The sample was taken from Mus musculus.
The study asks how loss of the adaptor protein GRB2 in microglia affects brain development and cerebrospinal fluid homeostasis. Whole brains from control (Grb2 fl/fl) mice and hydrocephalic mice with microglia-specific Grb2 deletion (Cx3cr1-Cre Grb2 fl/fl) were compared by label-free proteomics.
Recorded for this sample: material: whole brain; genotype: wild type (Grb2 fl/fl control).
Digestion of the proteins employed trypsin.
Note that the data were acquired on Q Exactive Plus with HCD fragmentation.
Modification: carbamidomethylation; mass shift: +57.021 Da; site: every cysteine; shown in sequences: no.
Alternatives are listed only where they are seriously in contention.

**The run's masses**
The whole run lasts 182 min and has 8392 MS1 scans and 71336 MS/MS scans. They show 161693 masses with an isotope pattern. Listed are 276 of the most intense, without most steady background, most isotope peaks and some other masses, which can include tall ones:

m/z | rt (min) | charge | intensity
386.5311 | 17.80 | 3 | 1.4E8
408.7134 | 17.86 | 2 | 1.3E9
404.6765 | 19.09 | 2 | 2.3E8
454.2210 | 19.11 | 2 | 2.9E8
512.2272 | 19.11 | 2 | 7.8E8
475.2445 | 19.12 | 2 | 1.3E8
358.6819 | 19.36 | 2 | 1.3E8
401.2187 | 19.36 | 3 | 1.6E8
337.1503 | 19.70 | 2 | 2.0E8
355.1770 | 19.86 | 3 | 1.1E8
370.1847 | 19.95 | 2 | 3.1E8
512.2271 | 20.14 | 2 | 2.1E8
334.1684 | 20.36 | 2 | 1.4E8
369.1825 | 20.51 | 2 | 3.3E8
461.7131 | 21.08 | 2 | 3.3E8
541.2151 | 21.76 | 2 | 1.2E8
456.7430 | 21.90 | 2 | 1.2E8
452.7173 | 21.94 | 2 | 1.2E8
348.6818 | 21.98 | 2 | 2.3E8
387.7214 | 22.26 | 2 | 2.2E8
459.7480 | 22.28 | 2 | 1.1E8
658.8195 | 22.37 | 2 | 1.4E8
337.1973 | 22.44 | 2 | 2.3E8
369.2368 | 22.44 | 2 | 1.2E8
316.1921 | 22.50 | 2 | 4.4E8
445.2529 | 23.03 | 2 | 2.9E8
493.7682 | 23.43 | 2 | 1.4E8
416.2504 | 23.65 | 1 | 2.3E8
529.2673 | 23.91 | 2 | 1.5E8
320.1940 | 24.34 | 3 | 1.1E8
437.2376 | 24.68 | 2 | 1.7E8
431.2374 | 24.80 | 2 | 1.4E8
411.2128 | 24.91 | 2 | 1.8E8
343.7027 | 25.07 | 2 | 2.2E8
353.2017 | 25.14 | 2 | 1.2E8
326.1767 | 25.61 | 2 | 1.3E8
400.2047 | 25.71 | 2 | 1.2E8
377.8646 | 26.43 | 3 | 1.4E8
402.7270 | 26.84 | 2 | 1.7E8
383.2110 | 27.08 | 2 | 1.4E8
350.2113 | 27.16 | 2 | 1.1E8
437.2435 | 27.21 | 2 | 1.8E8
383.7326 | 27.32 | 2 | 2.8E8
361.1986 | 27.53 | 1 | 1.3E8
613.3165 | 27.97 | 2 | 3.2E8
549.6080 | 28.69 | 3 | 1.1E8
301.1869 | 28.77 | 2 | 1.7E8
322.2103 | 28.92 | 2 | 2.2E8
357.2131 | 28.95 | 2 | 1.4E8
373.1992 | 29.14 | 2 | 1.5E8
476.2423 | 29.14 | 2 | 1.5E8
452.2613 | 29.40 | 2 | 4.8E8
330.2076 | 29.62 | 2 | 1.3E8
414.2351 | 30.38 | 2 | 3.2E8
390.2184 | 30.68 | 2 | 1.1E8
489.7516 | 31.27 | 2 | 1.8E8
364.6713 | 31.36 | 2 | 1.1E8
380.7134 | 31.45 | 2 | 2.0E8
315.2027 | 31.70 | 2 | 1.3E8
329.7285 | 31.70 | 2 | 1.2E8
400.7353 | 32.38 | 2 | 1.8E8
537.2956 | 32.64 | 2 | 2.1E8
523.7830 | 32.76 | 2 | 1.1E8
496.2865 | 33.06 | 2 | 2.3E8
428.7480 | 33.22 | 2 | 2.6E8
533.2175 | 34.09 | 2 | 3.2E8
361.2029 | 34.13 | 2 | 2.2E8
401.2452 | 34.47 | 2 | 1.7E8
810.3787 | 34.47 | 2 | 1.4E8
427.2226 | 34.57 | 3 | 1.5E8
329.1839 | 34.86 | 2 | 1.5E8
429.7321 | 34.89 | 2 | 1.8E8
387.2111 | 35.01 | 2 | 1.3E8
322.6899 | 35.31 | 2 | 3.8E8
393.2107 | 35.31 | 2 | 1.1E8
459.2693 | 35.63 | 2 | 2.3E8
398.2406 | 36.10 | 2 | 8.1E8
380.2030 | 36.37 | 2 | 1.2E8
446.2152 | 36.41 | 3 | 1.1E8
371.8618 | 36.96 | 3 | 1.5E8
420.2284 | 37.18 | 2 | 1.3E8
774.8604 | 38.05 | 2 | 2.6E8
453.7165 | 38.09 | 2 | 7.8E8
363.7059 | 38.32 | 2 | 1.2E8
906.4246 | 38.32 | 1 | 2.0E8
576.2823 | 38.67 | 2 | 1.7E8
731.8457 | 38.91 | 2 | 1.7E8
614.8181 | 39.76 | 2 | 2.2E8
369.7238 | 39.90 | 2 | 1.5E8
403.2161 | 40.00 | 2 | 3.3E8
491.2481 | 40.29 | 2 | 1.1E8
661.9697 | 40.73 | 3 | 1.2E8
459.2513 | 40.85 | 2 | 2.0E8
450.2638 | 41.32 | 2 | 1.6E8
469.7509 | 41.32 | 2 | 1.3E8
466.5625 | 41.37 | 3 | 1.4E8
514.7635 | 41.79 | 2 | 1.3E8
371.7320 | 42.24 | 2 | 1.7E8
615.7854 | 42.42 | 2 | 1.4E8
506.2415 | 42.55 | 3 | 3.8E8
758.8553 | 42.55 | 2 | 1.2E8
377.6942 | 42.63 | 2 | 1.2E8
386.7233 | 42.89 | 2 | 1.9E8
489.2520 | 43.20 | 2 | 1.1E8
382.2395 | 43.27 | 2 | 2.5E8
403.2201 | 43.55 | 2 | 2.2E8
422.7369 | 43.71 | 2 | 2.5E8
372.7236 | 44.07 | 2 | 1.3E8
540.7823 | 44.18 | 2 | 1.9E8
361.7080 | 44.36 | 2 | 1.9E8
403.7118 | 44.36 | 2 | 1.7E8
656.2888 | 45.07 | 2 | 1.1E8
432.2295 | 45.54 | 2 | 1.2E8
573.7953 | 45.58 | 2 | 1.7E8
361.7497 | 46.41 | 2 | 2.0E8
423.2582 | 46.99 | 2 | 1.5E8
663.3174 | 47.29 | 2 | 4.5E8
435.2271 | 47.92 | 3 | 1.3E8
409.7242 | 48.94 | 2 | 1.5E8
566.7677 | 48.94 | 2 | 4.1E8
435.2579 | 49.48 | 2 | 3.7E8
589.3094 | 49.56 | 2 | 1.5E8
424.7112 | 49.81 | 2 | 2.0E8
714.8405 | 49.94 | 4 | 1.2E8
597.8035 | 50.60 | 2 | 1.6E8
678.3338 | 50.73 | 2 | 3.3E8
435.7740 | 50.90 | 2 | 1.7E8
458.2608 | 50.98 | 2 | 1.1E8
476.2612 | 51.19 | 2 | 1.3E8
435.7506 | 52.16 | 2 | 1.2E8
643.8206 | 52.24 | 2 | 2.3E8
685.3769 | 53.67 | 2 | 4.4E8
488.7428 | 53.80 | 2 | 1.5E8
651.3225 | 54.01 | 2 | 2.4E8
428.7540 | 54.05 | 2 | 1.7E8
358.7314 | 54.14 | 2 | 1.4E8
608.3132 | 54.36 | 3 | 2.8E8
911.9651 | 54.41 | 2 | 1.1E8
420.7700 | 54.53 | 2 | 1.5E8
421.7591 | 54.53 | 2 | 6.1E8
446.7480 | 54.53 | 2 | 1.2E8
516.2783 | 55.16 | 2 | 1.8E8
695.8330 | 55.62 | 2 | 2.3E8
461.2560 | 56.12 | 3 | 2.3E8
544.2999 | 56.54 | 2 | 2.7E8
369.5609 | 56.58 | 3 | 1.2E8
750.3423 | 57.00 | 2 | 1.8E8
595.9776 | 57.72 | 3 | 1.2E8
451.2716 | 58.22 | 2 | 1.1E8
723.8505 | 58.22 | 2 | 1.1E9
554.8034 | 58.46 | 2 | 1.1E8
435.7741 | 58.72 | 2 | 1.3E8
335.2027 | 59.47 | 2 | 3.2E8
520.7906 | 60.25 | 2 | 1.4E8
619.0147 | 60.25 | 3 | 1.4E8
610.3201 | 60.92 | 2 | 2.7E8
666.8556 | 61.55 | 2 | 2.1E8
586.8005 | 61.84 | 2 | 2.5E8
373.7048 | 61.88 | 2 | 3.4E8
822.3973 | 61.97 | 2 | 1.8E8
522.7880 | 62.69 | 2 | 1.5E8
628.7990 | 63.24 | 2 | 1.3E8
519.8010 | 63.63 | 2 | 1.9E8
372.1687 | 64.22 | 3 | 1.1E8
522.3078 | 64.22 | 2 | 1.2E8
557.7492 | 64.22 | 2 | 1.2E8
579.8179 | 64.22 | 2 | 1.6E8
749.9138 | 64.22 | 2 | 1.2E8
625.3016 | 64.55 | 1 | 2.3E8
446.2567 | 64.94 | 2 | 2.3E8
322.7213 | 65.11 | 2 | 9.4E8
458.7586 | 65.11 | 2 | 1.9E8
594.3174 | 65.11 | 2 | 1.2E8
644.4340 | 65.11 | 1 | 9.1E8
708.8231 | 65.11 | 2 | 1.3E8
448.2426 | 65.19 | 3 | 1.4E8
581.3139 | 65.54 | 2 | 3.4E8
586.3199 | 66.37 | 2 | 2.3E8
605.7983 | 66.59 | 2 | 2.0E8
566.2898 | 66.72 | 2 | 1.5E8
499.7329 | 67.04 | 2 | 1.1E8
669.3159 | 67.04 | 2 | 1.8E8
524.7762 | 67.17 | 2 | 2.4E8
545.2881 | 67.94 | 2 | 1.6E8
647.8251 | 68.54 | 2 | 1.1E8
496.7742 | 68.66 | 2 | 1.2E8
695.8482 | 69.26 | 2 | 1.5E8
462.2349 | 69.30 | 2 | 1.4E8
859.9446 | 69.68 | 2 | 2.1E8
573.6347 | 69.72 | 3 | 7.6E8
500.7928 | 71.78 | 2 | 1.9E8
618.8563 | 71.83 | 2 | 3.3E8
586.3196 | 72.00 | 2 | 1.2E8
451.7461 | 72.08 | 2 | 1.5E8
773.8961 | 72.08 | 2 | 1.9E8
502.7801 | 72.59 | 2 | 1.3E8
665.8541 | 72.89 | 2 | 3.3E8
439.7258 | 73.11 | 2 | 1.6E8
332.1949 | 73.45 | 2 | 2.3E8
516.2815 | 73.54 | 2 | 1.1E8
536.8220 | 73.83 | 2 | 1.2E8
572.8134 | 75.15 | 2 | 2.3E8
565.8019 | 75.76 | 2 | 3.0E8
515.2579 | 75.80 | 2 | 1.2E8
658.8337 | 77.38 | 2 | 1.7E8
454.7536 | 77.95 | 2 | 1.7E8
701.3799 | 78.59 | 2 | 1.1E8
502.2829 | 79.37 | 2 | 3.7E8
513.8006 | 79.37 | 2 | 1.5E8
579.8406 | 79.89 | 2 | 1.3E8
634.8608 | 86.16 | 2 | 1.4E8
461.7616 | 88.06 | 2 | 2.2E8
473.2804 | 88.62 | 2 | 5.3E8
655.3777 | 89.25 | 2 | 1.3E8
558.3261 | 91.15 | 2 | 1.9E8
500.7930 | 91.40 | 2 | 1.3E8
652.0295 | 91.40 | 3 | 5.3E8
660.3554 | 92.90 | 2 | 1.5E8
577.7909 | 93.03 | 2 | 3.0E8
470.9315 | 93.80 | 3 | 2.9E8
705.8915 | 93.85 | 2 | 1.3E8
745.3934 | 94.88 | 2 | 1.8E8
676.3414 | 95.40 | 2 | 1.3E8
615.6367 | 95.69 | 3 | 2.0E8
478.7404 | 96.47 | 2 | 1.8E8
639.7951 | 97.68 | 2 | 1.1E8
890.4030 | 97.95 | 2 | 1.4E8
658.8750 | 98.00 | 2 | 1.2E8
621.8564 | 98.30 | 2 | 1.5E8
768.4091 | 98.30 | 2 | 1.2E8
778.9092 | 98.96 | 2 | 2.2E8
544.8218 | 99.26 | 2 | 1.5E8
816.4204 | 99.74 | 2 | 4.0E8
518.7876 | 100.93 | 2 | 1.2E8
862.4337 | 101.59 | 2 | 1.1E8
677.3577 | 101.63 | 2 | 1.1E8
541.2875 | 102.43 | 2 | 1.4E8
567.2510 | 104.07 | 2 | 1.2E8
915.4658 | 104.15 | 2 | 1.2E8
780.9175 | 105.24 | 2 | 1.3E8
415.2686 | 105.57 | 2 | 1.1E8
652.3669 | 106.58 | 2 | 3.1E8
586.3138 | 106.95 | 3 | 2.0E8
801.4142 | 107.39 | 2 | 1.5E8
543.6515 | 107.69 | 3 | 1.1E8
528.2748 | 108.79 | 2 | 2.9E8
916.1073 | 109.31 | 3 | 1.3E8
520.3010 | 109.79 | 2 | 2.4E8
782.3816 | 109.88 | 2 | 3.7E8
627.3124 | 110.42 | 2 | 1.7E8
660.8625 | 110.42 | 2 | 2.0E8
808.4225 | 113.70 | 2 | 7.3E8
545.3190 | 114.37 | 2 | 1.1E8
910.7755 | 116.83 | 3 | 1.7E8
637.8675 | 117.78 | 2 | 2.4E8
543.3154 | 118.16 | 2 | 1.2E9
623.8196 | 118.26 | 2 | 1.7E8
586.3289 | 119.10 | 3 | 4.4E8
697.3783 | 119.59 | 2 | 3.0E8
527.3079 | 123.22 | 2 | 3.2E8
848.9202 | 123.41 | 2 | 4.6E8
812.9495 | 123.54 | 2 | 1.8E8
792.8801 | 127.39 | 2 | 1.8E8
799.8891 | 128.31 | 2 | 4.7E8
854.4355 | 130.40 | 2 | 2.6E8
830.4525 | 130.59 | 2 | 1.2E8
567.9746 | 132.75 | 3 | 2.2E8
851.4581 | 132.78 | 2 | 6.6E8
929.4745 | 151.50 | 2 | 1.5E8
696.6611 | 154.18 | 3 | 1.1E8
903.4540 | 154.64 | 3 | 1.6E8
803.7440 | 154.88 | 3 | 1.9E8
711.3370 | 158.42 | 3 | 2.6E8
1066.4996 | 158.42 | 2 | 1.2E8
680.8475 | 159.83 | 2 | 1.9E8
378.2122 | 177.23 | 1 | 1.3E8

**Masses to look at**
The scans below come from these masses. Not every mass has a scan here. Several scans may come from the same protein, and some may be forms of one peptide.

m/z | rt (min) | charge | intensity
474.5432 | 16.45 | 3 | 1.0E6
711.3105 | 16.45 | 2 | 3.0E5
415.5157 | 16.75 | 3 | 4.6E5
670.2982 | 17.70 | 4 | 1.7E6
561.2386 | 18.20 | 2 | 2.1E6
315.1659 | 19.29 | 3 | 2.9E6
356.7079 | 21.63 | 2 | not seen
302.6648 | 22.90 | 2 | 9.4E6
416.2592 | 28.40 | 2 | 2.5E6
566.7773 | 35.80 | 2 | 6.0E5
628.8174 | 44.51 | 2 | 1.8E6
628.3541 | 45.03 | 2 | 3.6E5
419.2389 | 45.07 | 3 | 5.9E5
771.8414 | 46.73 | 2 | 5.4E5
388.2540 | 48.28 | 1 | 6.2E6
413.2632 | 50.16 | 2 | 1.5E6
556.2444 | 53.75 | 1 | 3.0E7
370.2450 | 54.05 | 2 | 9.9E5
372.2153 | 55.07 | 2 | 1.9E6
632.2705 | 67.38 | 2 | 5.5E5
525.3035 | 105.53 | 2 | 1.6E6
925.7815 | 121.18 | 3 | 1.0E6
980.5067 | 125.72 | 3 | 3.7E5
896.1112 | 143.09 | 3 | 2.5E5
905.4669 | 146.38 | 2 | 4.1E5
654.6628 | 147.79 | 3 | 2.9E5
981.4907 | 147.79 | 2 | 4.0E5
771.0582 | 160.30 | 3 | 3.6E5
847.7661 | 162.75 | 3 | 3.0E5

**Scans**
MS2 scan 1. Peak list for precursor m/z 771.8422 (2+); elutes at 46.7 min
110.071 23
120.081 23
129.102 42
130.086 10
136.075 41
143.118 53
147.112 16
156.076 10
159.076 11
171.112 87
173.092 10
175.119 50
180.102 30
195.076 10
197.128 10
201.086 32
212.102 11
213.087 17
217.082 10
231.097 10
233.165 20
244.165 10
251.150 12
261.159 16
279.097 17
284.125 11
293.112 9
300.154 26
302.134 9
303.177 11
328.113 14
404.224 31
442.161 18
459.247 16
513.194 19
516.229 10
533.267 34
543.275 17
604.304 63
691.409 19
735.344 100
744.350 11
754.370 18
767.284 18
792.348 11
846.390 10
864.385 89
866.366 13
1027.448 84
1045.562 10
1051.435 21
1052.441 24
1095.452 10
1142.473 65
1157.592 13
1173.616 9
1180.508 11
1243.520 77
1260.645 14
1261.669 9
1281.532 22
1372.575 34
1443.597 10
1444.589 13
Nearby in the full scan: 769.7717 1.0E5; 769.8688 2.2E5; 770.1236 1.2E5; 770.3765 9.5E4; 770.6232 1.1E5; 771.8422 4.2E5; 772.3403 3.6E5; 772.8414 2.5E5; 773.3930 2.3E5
Fragment matches:
175.119 → y1
303.177 → y2
404.224 → y3
533.267 → y4
604.304 → y5
735.344 → y6
864.385 → y7
1027.448 → y8
1142.473 → y9
1243.520 → y10
1372.575 → y11
1443.597 → y12
171.112 → b2
300.154 → b3
516.229 → b5
143.118 → a2
173.092 → int AE-CO
201.086 → int AE
213.087 → int ET-H2O
217.082 → int TD
231.097 → int ET
279.097 → int DY
284.125 → int AET-H2O
293.112 → int YE
302.134 → int AET
136.075 → imm Y
1444.589 → y12+i
Top candidate: VAETDYEMAETQR
Confidence: confident
From: a variant or close relative of Neurofibromin (Nf1, Q04690)

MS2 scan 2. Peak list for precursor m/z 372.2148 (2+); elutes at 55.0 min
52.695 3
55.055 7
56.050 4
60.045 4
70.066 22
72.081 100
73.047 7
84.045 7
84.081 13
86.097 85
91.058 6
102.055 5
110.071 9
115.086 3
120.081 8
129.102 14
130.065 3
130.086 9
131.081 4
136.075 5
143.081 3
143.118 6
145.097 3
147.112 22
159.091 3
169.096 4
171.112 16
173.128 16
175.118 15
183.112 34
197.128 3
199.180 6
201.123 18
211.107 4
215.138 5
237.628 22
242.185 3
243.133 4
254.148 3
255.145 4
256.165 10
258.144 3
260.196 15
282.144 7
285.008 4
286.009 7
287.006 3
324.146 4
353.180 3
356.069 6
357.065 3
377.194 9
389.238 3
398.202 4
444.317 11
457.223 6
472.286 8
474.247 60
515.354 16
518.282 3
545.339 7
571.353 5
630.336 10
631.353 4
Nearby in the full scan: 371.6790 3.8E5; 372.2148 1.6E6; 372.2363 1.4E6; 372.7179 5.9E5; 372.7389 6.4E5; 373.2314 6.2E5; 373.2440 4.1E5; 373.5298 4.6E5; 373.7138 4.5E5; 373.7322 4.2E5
Fragment matches:
175.118 → y1
377.194 → y3
474.247 → y4
237.628 → y4(2+)
630.336 → y6
171.112 → b2
457.223 → y4-NH3
143.118 → a2
242.185 → a3
169.096 → int PA
197.128 → int VP
254.148 → int GVP
70.066 → imm P
72.081 → imm V
86.097 → imm L/I
Top candidate: LGVPAMR
Confidence: confident
From: Microtubule-associated protein (Map4, E9PZ43)

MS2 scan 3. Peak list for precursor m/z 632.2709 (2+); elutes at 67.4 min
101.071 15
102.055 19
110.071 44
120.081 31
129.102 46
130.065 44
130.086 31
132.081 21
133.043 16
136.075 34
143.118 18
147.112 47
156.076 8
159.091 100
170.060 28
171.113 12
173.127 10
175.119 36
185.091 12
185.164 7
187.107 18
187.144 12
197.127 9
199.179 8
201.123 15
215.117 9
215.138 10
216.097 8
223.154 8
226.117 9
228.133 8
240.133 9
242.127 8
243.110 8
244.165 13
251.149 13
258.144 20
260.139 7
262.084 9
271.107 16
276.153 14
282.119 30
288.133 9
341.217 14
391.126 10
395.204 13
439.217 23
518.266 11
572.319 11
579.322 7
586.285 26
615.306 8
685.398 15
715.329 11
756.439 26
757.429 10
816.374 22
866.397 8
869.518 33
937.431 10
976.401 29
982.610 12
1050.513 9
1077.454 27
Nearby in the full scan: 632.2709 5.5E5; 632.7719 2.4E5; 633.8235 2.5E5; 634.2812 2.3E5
Fragment matches:
147.112 → y1
276.153 → y2
439.217 → y3
586.285 → y4
715.329 → y5
816.374 → y6
976.401 → y7
1077.454 → y8
288.133 → b2
129.102 → y1-H2O
130.086 → y1-NH3
258.144 → y2-H2O
260.139 → a2
391.126 → int CTE
102.055 → imm E
120.081 → imm F
133.043 → imm C(cam)
136.075 → imm Y
159.091 → imm W
Top candidate: WTCTEFYEK
Confidence: confident
From: TSC22 domain family protein 1 (Tsc22d1, E9QLZ1)

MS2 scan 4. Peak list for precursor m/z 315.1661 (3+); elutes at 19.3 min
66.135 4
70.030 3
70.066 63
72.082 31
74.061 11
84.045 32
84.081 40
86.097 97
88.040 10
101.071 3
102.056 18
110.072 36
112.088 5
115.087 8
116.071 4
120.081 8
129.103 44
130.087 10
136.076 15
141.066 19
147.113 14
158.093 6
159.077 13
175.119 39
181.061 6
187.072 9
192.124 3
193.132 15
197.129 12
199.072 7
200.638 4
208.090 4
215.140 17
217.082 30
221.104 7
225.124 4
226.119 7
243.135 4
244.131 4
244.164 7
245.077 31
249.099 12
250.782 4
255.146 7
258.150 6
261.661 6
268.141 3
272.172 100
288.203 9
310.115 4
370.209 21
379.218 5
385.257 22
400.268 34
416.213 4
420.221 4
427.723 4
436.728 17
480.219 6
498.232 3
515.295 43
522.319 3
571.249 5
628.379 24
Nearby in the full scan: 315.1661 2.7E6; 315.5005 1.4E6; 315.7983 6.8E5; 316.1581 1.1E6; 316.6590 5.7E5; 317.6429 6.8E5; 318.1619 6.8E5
Fragment matches:
175.119 → y1
272.172 → y2
400.268 → y3
200.638 → y3(2+)
515.295 → y4
258.150 → y4(2+)
628.379 → y5
379.218 → y6(2+)
436.728 → y7(2+)
187.072 → b2
158.093 → y1-NH3
255.146 → y2-NH3
192.124 → y3-NH3(2+)
370.209 → y6-H2O(2+)
427.723 → y7-H2O(2+)
159.077 → a2
215.140 → int EL-CO
217.082 → int DE-CO
225.124 → int EL-H2O
243.135 → int EL
244.131 → int DK
245.077 → int DE
70.066 → imm P
84.045 → imm E-H2O
84.081 → imm K-NH3
86.097 → imm L/I
88.040 → imm D
102.056 → imm E
112.088 → imm R-NH3
Top candidate: ADELDKPR
Confidence: confident
From: Craniofacial development protein 1 (Cfdp1, O88271)

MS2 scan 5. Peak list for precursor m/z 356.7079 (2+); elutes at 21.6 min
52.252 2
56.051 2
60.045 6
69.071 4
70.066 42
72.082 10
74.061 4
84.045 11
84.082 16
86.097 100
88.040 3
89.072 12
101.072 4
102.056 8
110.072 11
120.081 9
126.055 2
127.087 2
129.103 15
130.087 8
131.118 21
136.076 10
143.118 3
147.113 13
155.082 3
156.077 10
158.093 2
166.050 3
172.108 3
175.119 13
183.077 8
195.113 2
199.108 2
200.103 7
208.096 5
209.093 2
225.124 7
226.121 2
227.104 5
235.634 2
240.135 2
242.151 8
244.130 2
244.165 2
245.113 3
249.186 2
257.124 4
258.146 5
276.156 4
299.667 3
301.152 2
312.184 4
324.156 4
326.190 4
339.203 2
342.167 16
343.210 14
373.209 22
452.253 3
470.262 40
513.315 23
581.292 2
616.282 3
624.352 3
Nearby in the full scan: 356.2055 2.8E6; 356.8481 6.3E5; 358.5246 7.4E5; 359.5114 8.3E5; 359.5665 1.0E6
Fragment matches:
175.119 → y1
343.210 → y3
513.315 → y5
200.103 → b2
257.124 → b3
158.093 → y1-NH3
624.352 → y6-NH3
183.077 → b2-NH3
172.108 → a2
339.203 → int GIPA
70.066 → imm P
84.045 → imm Q-NH3
86.097 → imm L/I
101.072 → imm Q
Top candidate: AQGIPAR
Confidence: fairly confident
From: Craniofacial development protein 1 (Cfdp1, O88271)

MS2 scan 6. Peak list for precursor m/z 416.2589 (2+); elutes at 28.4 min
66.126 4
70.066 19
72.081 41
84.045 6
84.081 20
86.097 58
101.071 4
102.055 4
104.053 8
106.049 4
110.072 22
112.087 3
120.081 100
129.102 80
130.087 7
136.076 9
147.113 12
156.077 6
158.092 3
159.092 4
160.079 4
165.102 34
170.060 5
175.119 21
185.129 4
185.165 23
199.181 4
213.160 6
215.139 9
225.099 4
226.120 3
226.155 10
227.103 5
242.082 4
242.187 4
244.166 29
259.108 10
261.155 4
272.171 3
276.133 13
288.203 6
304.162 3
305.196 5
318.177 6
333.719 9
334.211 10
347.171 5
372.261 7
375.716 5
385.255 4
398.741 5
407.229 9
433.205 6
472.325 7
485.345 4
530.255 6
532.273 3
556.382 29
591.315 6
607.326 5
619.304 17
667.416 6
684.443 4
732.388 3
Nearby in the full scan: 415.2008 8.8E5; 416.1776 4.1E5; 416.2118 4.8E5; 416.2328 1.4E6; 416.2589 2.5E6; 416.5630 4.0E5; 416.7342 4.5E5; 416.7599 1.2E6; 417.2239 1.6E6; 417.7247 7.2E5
Fragment matches:
147.113 → y1
244.166 → y2
372.261 → y3
485.345 → y4
556.382 → y5
684.443 → y6
276.133 → b2
347.171 → b3
129.102 → y1-H2O
130.087 → y1-NH3
226.155 → y2-H2O
667.416 → y6-NH3
334.211 → y6-NH3(2+)
259.108 → b2-NH3
185.129 → int AL
242.187 → int LK
70.066 → imm P
84.045 → imm Q-NH3
84.081 → imm K-NH3
86.097 → imm L/I
101.071 → imm Q
120.081 → imm F
Top candidate: FQALKPK
Confidence: confident
From: EH domain-containing protein 1 (Ehd1, Q9WVK4)

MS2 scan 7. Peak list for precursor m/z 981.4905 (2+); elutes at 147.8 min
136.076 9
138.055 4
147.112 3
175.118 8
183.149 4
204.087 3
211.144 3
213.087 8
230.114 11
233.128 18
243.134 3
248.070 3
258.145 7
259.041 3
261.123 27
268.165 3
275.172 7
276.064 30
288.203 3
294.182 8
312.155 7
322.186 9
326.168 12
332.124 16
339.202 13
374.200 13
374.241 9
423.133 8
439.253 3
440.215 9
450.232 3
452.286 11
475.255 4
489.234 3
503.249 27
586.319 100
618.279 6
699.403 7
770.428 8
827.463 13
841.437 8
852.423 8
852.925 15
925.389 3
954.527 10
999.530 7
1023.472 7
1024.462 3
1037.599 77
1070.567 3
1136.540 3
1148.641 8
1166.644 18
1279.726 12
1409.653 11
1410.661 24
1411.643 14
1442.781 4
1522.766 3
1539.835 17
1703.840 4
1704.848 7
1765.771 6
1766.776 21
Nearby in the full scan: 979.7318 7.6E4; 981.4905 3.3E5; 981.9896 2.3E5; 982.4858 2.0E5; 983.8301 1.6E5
Fragment matches:
147.112 → y1
275.172 → y2
374.241 → y3
586.319 → y5
699.403 → y6
827.463 → y8
1037.599 → y10
1166.644 → y11
1279.726 → y12
1442.781 → y13
1539.835 → y14
276.064 → b2
423.133 → b3
258.145 → y2-NH3
1148.641 → y11-H2O
248.070 → a2
183.149 → int PL-CO
211.144 → int PL
213.087 → int PD
233.128 → int PY-CO
243.134 → int LE
261.123 → int PY
268.165 → int PLG
312.155 → int PDV
339.202 → int PLGA
440.215 → int PDVQ
452.286 → int PLGAI
503.249 → int PYLE
136.076 → imm Y
Top candidate: DCFPYLEPLGAIPDVQK
Confidence: confident
From: Inactive phospholipase C-like protein 1 (Plcl1, Q3USB7)

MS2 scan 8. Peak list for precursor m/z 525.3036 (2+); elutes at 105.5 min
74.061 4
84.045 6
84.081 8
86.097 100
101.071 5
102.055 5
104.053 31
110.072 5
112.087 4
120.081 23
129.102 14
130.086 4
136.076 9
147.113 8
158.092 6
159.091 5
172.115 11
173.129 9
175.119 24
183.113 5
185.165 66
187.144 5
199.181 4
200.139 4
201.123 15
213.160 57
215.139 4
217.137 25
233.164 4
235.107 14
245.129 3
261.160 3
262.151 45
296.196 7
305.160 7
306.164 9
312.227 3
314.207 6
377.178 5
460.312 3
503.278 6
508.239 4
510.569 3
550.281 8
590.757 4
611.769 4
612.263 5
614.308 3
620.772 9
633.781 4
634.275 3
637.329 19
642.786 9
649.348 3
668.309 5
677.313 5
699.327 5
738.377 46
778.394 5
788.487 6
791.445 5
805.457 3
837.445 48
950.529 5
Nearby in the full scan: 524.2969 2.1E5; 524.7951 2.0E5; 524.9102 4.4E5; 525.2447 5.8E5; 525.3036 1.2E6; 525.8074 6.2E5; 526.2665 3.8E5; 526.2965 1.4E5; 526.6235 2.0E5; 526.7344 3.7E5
Fragment matches:
175.119 → y1
262.151 → y2
377.178 → y3
637.329 → y5
738.377 → y6
837.445 → y7
950.529 → y8
213.160 → b2
312.227 → b3
158.092 → y1-NH3
185.165 → a2
173.129 → int VT-CO
183.113 → int VT-H2O
187.144 → int TL-CO
201.123 → int VT
215.139 → int TL
233.164 → int LF-CO
261.160 → int LF
296.196 → int LVT-H2O
314.207 → int LVT
74.061 → imm T
86.097 → imm L/I
112.087 → imm R-NH3
120.081 → imm F
Top candidate: VLVTLFDSR
Confidence: confident
From: Neurofibromin (Nf1, Q04690)

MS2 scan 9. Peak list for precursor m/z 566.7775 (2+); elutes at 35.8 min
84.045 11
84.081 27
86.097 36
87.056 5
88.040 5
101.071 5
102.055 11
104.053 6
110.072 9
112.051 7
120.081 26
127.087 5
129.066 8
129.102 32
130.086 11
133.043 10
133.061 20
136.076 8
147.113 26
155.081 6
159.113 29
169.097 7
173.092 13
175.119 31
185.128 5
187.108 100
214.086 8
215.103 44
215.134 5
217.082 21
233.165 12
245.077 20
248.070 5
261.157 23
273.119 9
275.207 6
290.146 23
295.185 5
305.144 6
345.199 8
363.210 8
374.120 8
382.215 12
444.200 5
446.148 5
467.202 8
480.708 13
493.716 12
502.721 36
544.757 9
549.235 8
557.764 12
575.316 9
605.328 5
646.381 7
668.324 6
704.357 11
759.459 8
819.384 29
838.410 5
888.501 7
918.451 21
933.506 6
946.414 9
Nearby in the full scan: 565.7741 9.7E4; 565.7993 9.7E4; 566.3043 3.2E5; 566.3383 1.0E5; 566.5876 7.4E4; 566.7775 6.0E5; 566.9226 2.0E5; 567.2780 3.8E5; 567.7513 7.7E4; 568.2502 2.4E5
Fragment matches:
147.113 → y1
261.157 → y2
575.316 → y5
704.357 → y6
819.384 → y7
918.451 → y8
215.103 → b2
129.102 → y1-H2O
130.086 → y1-NH3
88.040 → a1
187.108 → a2
84.045 → imm E-H2O
84.081 → imm K-NH3
86.097 → imm L/I
87.056 → imm N
102.055 → imm E
Top candidate: DVVDESNINK
Confidence: confident
From: Neurofibromin (Nf1, Q04690)

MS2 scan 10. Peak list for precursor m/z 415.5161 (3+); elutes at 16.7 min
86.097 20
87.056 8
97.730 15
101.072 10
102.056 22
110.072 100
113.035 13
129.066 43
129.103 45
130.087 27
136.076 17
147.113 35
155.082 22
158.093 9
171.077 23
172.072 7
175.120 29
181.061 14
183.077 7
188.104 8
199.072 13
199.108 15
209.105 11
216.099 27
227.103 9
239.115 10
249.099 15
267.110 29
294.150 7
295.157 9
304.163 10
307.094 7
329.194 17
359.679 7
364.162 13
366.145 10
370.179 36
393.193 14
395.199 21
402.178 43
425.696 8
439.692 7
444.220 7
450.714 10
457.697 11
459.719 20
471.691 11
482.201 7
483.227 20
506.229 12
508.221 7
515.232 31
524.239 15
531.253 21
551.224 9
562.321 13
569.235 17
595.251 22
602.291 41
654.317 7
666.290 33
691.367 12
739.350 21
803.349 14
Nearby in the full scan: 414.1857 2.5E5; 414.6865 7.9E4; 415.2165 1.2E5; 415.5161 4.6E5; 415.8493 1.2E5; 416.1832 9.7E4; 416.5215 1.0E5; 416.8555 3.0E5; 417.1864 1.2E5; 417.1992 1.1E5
Fragment matches:
175.120 → y1
393.193 → y3
508.221 → y4
595.251 → y5
666.290 → y6
803.349 → y7
402.178 → y7(2+)
515.232 → y9(2+)
216.099 → b2
158.093 → y1-NH3
329.194 → y3-CH4SO
444.220 → y4-CH4SO
531.253 → y5-CH4SO
602.291 → y6-CH4SO
739.350 → y7-CH4SO
370.179 → y7-CH4SO(2+)
457.697 → y8-H2O(2+)
483.227 → y9-CH4SO(2+)
199.072 → b2-NH3
188.104 → a2
364.162 → int PEH
87.056 → imm N
102.056 → imm E
110.072 → imm H
Top candidate: TNPEHASDAM[Oxidation]R
Confidence: confident
From: RNA-binding protein 3 (Rbm3, O89086)

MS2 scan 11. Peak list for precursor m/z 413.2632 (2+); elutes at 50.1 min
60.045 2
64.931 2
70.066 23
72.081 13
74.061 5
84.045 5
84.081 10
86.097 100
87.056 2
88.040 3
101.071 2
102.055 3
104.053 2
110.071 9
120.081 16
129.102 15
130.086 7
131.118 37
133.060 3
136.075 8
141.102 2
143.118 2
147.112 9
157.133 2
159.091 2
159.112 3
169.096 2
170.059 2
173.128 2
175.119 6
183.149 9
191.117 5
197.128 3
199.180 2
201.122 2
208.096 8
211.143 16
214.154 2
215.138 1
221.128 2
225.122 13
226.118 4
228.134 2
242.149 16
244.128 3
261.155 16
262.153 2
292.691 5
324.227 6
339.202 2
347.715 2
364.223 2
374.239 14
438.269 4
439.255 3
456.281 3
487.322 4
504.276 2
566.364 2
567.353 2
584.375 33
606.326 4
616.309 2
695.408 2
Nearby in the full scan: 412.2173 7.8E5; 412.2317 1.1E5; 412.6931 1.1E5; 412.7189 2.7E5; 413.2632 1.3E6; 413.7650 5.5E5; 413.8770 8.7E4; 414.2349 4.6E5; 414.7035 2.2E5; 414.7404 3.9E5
Fragment matches:
147.112 → y1
261.155 → y2
374.239 → y3
487.322 → y4
584.375 → y5
292.691 → y5(2+)
242.149 → b2
339.202 → b3
129.102 → y1-H2O
130.086 → y1-NH3
244.128 → y2-NH3
567.353 → y5-NH3
695.408 → y6-NH3
225.122 → b2-NH3
214.154 → a2
183.149 → int PL-CO
211.143 → int PL
226.118 → int QP
228.134 → int LN
324.227 → int PLL
438.269 → int PLLN
70.066 → imm P
84.045 → imm Q-NH3
84.081 → imm K-NH3
86.097 → imm L/I
87.056 → imm N
101.071 → imm Q
Top candidate: LQPLLNK
Confidence: confident
From: Neurofibromin (Nf1, Q04690)

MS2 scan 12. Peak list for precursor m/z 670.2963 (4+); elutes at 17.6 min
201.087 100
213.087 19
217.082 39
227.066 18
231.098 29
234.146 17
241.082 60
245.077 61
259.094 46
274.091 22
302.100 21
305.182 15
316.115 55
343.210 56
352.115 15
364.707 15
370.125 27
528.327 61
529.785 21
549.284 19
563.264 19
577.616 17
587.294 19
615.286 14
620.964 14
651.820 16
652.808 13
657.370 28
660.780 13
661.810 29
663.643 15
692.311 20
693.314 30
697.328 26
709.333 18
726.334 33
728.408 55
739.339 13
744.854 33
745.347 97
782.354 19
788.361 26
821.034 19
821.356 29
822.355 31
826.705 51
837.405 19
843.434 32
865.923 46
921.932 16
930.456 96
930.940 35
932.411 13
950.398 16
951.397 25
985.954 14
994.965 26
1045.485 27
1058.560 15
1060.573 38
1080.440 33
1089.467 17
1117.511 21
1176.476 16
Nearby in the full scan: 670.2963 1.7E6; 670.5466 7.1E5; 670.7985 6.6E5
Fragment matches:
343.210 → y3
528.327 → y5
657.370 → y6
728.408 → y7
364.707 → y7(2+)
843.434 → y8
930.456 → y9
1058.560 → y10
529.785 → y10(2+)
587.294 → y11(2+)
651.820 → y12(2+)
709.333 → y13(2+)
744.854 → y14(2+)
837.405 → y16(2+)
865.923 → y17(2+)
577.616 → y17(3+)
994.965 → y19(2+)
663.643 → y19(3+)
1045.485 → y20(2+)
697.328 → y20(3+)
726.334 → y21(3+)
1117.511 → y22(2+)
745.347 → y22(3+)
788.361 → y23(3+)
826.705 → y24(3+)
201.087 → b2
316.115 → b3
921.932 → y18-NH3(2+)
985.954 → y19-H2O(2+)
213.087 → int TE-H2O
217.082 → int ED-CO
227.066 → int ED-H2O
231.098 → int TE
241.082 → int EE-H2O
245.077 → int ED
259.094 → int EE
302.100 → int DEG
Top candidate: AEDEGSTEEGGKADEDKSDAEGKPAR
Confidence: confident
From: Transcription elongation factor A protein-like 5 (Tceal5, Q8CCT4)

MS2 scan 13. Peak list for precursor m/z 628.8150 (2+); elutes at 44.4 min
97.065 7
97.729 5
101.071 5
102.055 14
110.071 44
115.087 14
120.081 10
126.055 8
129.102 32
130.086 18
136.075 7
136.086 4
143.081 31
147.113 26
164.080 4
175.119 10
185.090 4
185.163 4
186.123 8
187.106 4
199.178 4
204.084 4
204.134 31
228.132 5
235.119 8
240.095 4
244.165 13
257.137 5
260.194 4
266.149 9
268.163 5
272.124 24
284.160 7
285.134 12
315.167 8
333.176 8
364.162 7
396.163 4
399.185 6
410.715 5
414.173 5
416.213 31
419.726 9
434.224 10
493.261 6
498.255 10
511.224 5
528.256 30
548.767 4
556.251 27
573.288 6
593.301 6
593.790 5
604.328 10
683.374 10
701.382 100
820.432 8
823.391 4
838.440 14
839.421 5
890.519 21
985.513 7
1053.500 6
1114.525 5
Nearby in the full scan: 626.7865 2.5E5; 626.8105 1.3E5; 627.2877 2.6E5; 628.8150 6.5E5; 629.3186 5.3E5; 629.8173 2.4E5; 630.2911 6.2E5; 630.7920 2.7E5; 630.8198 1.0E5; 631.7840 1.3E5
Fragment matches:
147.113 → y1
204.134 → y2
333.176 → y3
434.224 → y4
604.328 → y6
701.382 → y7
838.440 → y8
419.726 → y8(2+)
985.513 → y9
493.261 → y9(2+)
593.301 → y11(2+)
143.081 → b2
272.124 → b3
556.251 → b5
1053.500 → b10
129.102 → y1-H2O
130.086 → y1-NH3
186.123 → y2-H2O
187.106 → y2-NH3
315.167 → y3-H2O
416.213 → y4-H2O
683.374 → y7-H2O
820.432 → y8-H2O
410.715 → y8-H2O(2+)
115.087 → a2
528.256 → a5
235.119 → int HP
268.163 → int PGL
285.134 → int FH
498.255 → int PGLTE
102.055 → imm E
110.071 → imm H
120.081 → imm F
Top candidate: AAEFHPGLTEGK
Confidence: confident
From: Microtubule-associated protein (Map4, E9PZ43)

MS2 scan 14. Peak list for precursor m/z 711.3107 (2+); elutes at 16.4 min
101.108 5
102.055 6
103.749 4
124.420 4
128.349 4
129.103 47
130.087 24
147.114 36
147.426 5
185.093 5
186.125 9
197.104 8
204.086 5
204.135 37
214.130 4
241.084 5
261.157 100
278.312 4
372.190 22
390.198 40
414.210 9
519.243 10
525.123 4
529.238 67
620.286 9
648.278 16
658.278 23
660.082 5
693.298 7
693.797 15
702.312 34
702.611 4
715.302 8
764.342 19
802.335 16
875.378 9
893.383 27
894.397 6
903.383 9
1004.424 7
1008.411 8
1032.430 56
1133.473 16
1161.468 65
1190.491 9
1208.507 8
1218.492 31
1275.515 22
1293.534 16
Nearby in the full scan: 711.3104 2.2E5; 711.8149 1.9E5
Fragment matches:
147.114 → y1
204.135 → y2
261.157 → y3
390.198 → y4
519.243 → y5
620.286 → y6
764.342 → y8
893.383 → y9
1008.411 → y10
214.130 → b2
414.210 → b4
529.238 → b5
658.278 → b6
715.302 → b7
802.335 → b8
903.383 → b9
1032.430 → b10
1161.468 → b11
1218.492 → b12
1275.515 → b13
129.103 → y1-H2O
130.087 → y1-NH3
186.125 → y2-H2O
372.190 → y4-H2O
875.378 → y9-H2O
1190.491 → y12-H2O
197.104 → b2-NH3
1004.424 → a10
1133.473 → a11
702.312 → precursor-H2O(2+)
101.108 → imm K
102.055 → imm E
Top candidate: GRAEDEGSTEEGGK
Confidence: confident
From: Transcription elongation factor A protein-like 5 (Tceal5, Q8CCT4)

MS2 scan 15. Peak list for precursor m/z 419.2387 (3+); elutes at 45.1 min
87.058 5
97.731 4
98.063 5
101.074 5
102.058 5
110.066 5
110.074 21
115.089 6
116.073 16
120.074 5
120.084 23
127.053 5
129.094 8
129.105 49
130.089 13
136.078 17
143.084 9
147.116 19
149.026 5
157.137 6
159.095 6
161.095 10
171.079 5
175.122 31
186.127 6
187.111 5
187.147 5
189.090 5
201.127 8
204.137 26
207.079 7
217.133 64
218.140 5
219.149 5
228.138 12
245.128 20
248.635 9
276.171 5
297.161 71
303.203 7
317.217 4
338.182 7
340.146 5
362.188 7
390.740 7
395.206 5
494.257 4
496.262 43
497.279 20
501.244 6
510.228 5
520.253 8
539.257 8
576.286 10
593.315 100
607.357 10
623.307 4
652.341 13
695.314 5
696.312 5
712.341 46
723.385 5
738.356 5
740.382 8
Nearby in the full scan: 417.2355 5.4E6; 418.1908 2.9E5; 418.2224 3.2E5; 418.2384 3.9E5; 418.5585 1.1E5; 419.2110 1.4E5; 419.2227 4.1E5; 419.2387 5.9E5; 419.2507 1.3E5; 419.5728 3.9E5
Fragment matches:
147.116 → y1
204.137 → y2
303.203 → y3
390.740 → y7(2+)
189.090 → b2
129.105 → y1-H2O
130.089 → y1-NH3
186.127 → y2-H2O
187.111 → y2-NH3
171.079 → b2-H2O
161.095 → a2
87.058 → imm N
110.074 → imm H
Top candidate: STSTVHNIIVGK
Confidence: fairly confident
From: Oxysterol-binding protein 2 (Osbp2, Q5QNQ6)

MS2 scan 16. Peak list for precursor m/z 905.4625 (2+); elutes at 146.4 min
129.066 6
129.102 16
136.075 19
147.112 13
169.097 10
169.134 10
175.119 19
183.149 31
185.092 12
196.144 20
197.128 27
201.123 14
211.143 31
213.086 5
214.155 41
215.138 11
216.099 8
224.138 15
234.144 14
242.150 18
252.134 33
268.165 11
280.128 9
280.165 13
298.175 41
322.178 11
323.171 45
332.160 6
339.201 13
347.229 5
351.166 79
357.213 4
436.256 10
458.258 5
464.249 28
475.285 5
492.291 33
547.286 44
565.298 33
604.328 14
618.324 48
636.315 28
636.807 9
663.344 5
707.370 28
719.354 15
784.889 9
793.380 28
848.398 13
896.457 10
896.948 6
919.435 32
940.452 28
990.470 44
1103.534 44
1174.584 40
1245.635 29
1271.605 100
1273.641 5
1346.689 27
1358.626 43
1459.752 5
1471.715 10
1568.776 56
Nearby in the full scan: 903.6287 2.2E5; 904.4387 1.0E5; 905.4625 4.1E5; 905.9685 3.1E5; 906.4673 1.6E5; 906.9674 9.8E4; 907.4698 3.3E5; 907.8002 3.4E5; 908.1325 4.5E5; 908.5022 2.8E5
Fragment matches:
147.112 → y1
234.144 → y2
347.229 → y3
475.285 → y4
604.328 → y5
719.354 → y6
848.398 → y7
919.435 → y8
990.470 → y9
1174.584 → y11
1245.635 → y12
1459.752 → y14
280.128 → b3
351.166 → b4
464.249 → b5
565.298 → b6
707.370 → b8
129.102 → y1-H2O
458.258 → y4-NH3
547.286 → b6-H2O
618.324 → b7-H2O
252.134 → a3
323.171 → a4
436.256 → a5
896.457 → precursor-H2O(2+)
896.948 → precursor-NH3(2+)
169.097 → int PA
197.128 → int LT-H2O
201.123 → int LS
214.155 → int QL-CO
215.138 → int LT
242.150 → int QL
357.213 → int AALT
Top candidate: [Gln->pyro-Glu]-QPAALTAALAAEDEQLSK
Confidence: confident
From: Microtubule-associated protein (Map4, E9PZ43)

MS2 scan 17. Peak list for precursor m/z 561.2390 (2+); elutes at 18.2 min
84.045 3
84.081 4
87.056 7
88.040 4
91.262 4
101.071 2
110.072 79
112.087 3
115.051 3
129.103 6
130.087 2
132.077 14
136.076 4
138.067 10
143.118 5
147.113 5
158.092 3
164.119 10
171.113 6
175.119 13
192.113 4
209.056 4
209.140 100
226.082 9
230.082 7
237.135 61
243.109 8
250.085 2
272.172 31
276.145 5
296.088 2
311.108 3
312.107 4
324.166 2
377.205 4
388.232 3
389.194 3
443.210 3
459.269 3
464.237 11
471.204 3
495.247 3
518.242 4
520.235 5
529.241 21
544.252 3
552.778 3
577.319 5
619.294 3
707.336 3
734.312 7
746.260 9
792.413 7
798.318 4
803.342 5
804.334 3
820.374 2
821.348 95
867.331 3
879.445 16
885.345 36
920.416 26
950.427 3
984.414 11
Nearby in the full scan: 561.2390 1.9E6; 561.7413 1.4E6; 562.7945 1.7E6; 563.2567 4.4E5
Fragment matches:
175.119 → y1
798.318 → y6
885.345 → y7
984.414 → y8
237.135 → b2
324.166 → b3
158.092 → y1-NH3
389.194 → y3-CH4SO
518.242 → y4-CH4SO
734.312 → y6-CH4SO
821.348 → y7-CH4SO
867.331 → y7-H2O
920.416 → y8-CH4SO
209.140 → a2
529.241 → precursor-CH4SO(2+)
84.045 → imm E-H2O
110.072 → imm H
112.087 → imm R-NH3
Top candidate: HVSSEEM[Oxidation]MR
Confidence: tentative
Alternatives: HVSSEEMM[Oxidation]R (tentative)
From: Transcription elongation factor A protein-like 5 (Tceal5, Q8CCT4) (or a close relative)

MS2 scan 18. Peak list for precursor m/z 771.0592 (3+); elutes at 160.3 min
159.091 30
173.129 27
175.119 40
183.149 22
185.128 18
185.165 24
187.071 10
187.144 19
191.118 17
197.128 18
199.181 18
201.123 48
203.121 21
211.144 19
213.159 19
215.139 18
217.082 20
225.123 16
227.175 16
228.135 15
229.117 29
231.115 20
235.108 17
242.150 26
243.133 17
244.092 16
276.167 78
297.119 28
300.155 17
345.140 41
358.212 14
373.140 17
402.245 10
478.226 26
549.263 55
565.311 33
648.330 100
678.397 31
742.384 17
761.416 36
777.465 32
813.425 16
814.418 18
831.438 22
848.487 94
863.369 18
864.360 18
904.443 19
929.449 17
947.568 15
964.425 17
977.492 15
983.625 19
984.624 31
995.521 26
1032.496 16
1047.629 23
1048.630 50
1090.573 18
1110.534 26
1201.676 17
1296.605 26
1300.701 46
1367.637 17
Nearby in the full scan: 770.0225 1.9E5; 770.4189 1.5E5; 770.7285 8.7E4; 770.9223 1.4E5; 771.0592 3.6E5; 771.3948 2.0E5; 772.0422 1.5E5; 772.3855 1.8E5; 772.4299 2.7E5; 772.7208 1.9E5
Fragment matches:
175.119 → y1
276.167 → y2
478.226 → y4
549.263 → y5
648.330 → y6
761.416 → y7
995.521 → y9
1110.534 → y10
1296.605 → y12
1367.637 → y13
831.438 → b9
742.384 → b8-H2O
813.425 → b9-H2O
814.418 → b9-NH3
191.118 → a2
242.150 → int IAG
Top candidate: AFNGGTVLAIAGEDFSIVASDTR
Confidence: confident
From: Proteasome subunit beta type-1 (Psmb1, O09061)

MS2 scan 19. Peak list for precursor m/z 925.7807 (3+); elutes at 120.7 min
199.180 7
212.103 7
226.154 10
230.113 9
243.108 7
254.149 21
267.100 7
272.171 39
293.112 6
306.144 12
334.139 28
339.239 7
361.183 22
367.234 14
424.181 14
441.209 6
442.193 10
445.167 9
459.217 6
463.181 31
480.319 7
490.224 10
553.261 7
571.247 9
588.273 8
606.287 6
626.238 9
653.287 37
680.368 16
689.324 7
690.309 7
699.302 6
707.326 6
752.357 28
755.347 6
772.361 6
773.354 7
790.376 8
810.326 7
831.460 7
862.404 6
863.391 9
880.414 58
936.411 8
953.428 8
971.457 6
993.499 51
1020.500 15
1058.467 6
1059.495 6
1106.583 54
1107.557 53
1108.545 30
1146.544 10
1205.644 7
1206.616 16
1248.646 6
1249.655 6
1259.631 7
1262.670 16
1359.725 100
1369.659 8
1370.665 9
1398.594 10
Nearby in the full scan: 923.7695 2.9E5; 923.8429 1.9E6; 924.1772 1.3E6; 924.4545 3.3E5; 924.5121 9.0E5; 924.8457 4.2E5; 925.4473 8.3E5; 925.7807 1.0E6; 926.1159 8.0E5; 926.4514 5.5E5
Fragment matches: none
Top candidate: unknown

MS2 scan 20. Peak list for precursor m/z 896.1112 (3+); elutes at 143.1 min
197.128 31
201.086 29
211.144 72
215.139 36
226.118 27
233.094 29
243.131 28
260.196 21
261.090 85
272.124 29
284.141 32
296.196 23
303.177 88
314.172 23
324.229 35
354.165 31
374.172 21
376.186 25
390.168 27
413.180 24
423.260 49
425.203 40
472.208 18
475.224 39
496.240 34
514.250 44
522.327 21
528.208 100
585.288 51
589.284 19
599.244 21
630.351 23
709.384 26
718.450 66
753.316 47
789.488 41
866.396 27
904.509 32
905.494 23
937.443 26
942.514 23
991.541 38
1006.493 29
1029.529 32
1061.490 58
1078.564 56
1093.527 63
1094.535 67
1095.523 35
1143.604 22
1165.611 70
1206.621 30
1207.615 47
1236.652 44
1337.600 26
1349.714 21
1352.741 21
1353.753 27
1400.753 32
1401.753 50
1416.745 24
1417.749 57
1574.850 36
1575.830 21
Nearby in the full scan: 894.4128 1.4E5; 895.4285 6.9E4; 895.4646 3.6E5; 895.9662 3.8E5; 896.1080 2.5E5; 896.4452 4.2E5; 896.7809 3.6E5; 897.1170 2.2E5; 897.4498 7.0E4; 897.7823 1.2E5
Fragment matches:
260.196 → y2
423.260 → y3
522.327 → y4
718.450 → y6
789.488 → y7
904.509 → y8
991.541 → y9
1078.564 → y10
1165.611 → y11
1236.652 → y12
1349.714 → y13
1574.850 → y16
243.131 → b2
514.250 → b5
585.288 → b6
1337.600 → b13
354.165 → b3-H2O
425.203 → b4-H2O
496.240 → b5-H2O
215.139 → a2
226.118 → int PGA
272.124 → int EAA
296.196 → int PVV
314.172 → int LEA
413.180 → int PWE
528.208 → int PWED
Top candidate: ELEAAAPWEDPGALASSSDAPVVYLK
Confidence: confident
From: Diacylglycerol kinase gamma (Dgkg, Q91WG7)
Likely interfering peptide: MELPIISSAM[Oxidation]LIGDQR, charge 2, m/z 895.46; its peaks: b2 261.090, y2 303.177, b3 374.172, y4 475.224, y9 1006.493, y10 1093.527, y11 1206.621, y13 1416.745

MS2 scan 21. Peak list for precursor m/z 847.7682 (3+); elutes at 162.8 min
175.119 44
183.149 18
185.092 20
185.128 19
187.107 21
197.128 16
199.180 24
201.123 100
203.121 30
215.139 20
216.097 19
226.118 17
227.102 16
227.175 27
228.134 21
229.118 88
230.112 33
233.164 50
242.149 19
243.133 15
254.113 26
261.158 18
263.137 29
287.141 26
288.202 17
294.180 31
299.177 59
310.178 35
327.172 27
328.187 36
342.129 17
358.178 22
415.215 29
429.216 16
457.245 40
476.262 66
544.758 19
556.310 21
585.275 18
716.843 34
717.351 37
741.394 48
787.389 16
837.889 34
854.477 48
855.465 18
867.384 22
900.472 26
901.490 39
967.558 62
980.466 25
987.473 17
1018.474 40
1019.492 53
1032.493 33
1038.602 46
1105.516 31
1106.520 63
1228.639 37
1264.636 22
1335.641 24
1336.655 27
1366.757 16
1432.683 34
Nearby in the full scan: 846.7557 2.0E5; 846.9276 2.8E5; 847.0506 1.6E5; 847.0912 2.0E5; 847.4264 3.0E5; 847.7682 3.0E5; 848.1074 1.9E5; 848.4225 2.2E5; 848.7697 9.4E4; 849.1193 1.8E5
Fragment matches:
294.180 → y2
457.245 → y3
556.310 → y4
741.394 → y6
854.477 → y7
967.558 → y8
1038.602 → y9
1366.757 → y12
229.118 → b2
328.187 → b3
415.215 → b4
310.178 → b3-H2O
201.123 → a2
342.129 → int PED
Top candidate: DLVSPEDFDGVTNLALINAVYFK picked at isotope +1
Confidence: confident
From: Neuroserpin (Serpini1, O35684)

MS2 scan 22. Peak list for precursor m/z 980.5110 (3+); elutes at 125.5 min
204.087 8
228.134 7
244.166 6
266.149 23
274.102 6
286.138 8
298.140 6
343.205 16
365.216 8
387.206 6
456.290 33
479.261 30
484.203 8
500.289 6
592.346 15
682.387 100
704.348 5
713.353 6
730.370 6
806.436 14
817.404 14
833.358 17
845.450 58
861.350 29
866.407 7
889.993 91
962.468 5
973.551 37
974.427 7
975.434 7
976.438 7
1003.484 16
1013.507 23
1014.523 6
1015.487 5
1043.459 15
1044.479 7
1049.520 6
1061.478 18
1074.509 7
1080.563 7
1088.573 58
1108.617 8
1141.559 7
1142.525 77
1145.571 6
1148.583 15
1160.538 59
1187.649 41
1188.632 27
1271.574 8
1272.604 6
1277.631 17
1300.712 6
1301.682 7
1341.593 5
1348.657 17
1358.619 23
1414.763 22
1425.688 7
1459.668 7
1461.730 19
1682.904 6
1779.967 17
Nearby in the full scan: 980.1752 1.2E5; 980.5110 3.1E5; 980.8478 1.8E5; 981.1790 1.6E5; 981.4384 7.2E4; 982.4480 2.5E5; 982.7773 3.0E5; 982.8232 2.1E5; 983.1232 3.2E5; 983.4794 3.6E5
Fragment matches:
343.205 → y3
456.290 → y4
682.387 → y6
845.450 → y7
973.551 → y8
1088.573 → y9
1187.649 → y10
1300.712 → y11
1414.763 → y12
889.993 → y16(2+)
861.350 → b7
974.427 → b8
1061.478 → b9
1160.538 → b10
1425.688 → b13
713.353 → b13(2+)
1043.459 → b9-H2O
1142.525 → b10-H2O
704.348 → b13-H2O(2+)
244.166 → a3
833.358 → a7
228.134 → int NL
266.149 → int PPA
365.216 → int VPPA
479.261 → int PPAVN
592.346 → int PPAVNL
975.434 → b8+i
976.438 → b8+2i
Top candidate: ALSECYHLSVPPAVNLVDKYPELPAR picked at isotope +1
Confidence: confident
From: Microtubule-associated protein (Map4, E9PZ43)

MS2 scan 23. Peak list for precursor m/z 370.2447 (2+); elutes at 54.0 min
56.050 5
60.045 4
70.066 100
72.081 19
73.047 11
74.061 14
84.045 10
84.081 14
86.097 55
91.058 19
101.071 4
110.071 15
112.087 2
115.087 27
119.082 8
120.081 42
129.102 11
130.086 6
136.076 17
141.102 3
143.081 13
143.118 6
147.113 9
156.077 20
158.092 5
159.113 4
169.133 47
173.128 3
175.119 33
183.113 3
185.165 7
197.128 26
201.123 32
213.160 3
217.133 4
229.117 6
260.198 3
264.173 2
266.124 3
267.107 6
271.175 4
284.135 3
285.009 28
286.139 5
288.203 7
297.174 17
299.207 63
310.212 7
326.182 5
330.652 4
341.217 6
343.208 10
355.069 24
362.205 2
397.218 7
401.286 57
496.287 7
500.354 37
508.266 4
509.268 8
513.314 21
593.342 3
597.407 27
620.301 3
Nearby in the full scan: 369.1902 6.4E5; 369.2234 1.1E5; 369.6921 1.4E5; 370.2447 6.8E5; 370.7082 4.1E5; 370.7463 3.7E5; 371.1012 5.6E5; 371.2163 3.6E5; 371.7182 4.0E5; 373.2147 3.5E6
Fragment matches:
175.119 → y1
288.203 → y2
401.286 → y3
500.354 → y4
597.407 → y5
299.207 → y5(2+)
143.081 → b2
158.092 → y1-NH3
271.175 → y2-NH3
115.087 → a2
169.133 → int PV-CO
185.165 → int VL-CO
197.128 → int PV
213.160 → int VL
310.212 → int PVL
70.066 → imm P
72.081 → imm V
86.097 → imm L/I
112.087 → imm R-NH3
Top candidate: AAPVLLR
Confidence: confident
From: Vitamin K epoxide reductase complex subunit 1-like protein 1 (Vkorc1l1, Q6TEK5)

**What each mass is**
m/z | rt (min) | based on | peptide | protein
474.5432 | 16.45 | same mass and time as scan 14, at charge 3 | GRAEDEGSTEEGGK | Tceal5
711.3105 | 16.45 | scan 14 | GRAEDEGSTEEGGK | Tceal5
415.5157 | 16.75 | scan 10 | TNPEHASDAM[Oxidation]R | Rbm3
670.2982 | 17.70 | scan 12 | AEDEGSTEEGGKADEDKSDAEGKPAR | Tceal5
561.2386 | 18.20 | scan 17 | HVSSEEM[Oxidation]MR (site uncertain) | Tceal5 (or a close relative)
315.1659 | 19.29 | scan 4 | ADELDKPR | Cfdp1
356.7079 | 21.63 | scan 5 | AQGIPAR | Cfdp1
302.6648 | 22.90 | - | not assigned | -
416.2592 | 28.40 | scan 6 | FQALKPK | Ehd1
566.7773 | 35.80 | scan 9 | DVVDESNINK | Nf1
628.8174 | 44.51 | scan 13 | AAEFHPGLTEGK | Map4
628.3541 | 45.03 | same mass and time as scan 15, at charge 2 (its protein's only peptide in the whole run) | STSTVHNIIVGK | Osbp2 (rests on one peptide)
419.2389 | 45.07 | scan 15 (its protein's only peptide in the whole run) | STSTVHNIIVGK | Osbp2 (rests on one peptide)
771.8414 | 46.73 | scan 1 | VAETDYEMAETQR | a variant or close relative of Nf1
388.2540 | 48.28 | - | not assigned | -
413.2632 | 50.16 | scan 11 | LQPLLNK | Nf1
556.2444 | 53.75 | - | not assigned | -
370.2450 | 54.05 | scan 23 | AAPVLLR | Vkorc1l1
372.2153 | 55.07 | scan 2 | LGVPAMR | Map4
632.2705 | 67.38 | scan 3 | WTCTEFYEK | Tsc22d1
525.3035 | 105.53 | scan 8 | VLVTLFDSR | Nf1
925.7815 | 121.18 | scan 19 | not assigned | -
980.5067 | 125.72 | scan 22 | ALSECYHLSVPPAVNLVDKYPELPAR picked at isotope +1 | Map4
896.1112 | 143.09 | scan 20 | ELEAAAPWEDPGALASSSDAPVVYLK | Dgkg
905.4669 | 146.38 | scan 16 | [Gln->pyro-Glu]-QPAALTAALAAEDEQLSK | Map4
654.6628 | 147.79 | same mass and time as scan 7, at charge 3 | DCFPYLEPLGAIPDVQK | Plcl1
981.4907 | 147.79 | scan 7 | DCFPYLEPLGAIPDVQK | Plcl1
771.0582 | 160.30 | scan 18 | AFNGGTVLAIAGEDFSIVASDTR | Psmb1
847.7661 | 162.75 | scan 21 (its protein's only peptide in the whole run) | DLVSPEDFDGVTNLALINAVYFK picked at isotope +1 | Serpini1 (rests on one peptide)

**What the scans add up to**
- Scans 1, 8, 9 and 11: 4 peptides of Neurofibromin (Nf1, Q04690) or of its close relatives.
- Scans 2, 13, 16 and 22: 4 peptides of Microtubule-associated protein (Map4, E9PZ43). These scans cover residues 7-24, 130-141, 296-321 and 344-350 of its 933 residues.
- Scans 4 and 5: 2 peptides of Craniofacial development protein 1 (Cfdp1, O88271). These scans cover residues 55-61 and 147-154 of its 295 residues.
- Scans 12, 14 and 17: 3 peptides of Transcription elongation factor A protein-like 5 (Tceal5, Q8CCT4). These scans cover residues 16-43 and 132-140 of its 200 residues. 1 of the peptides could also come from a close relative.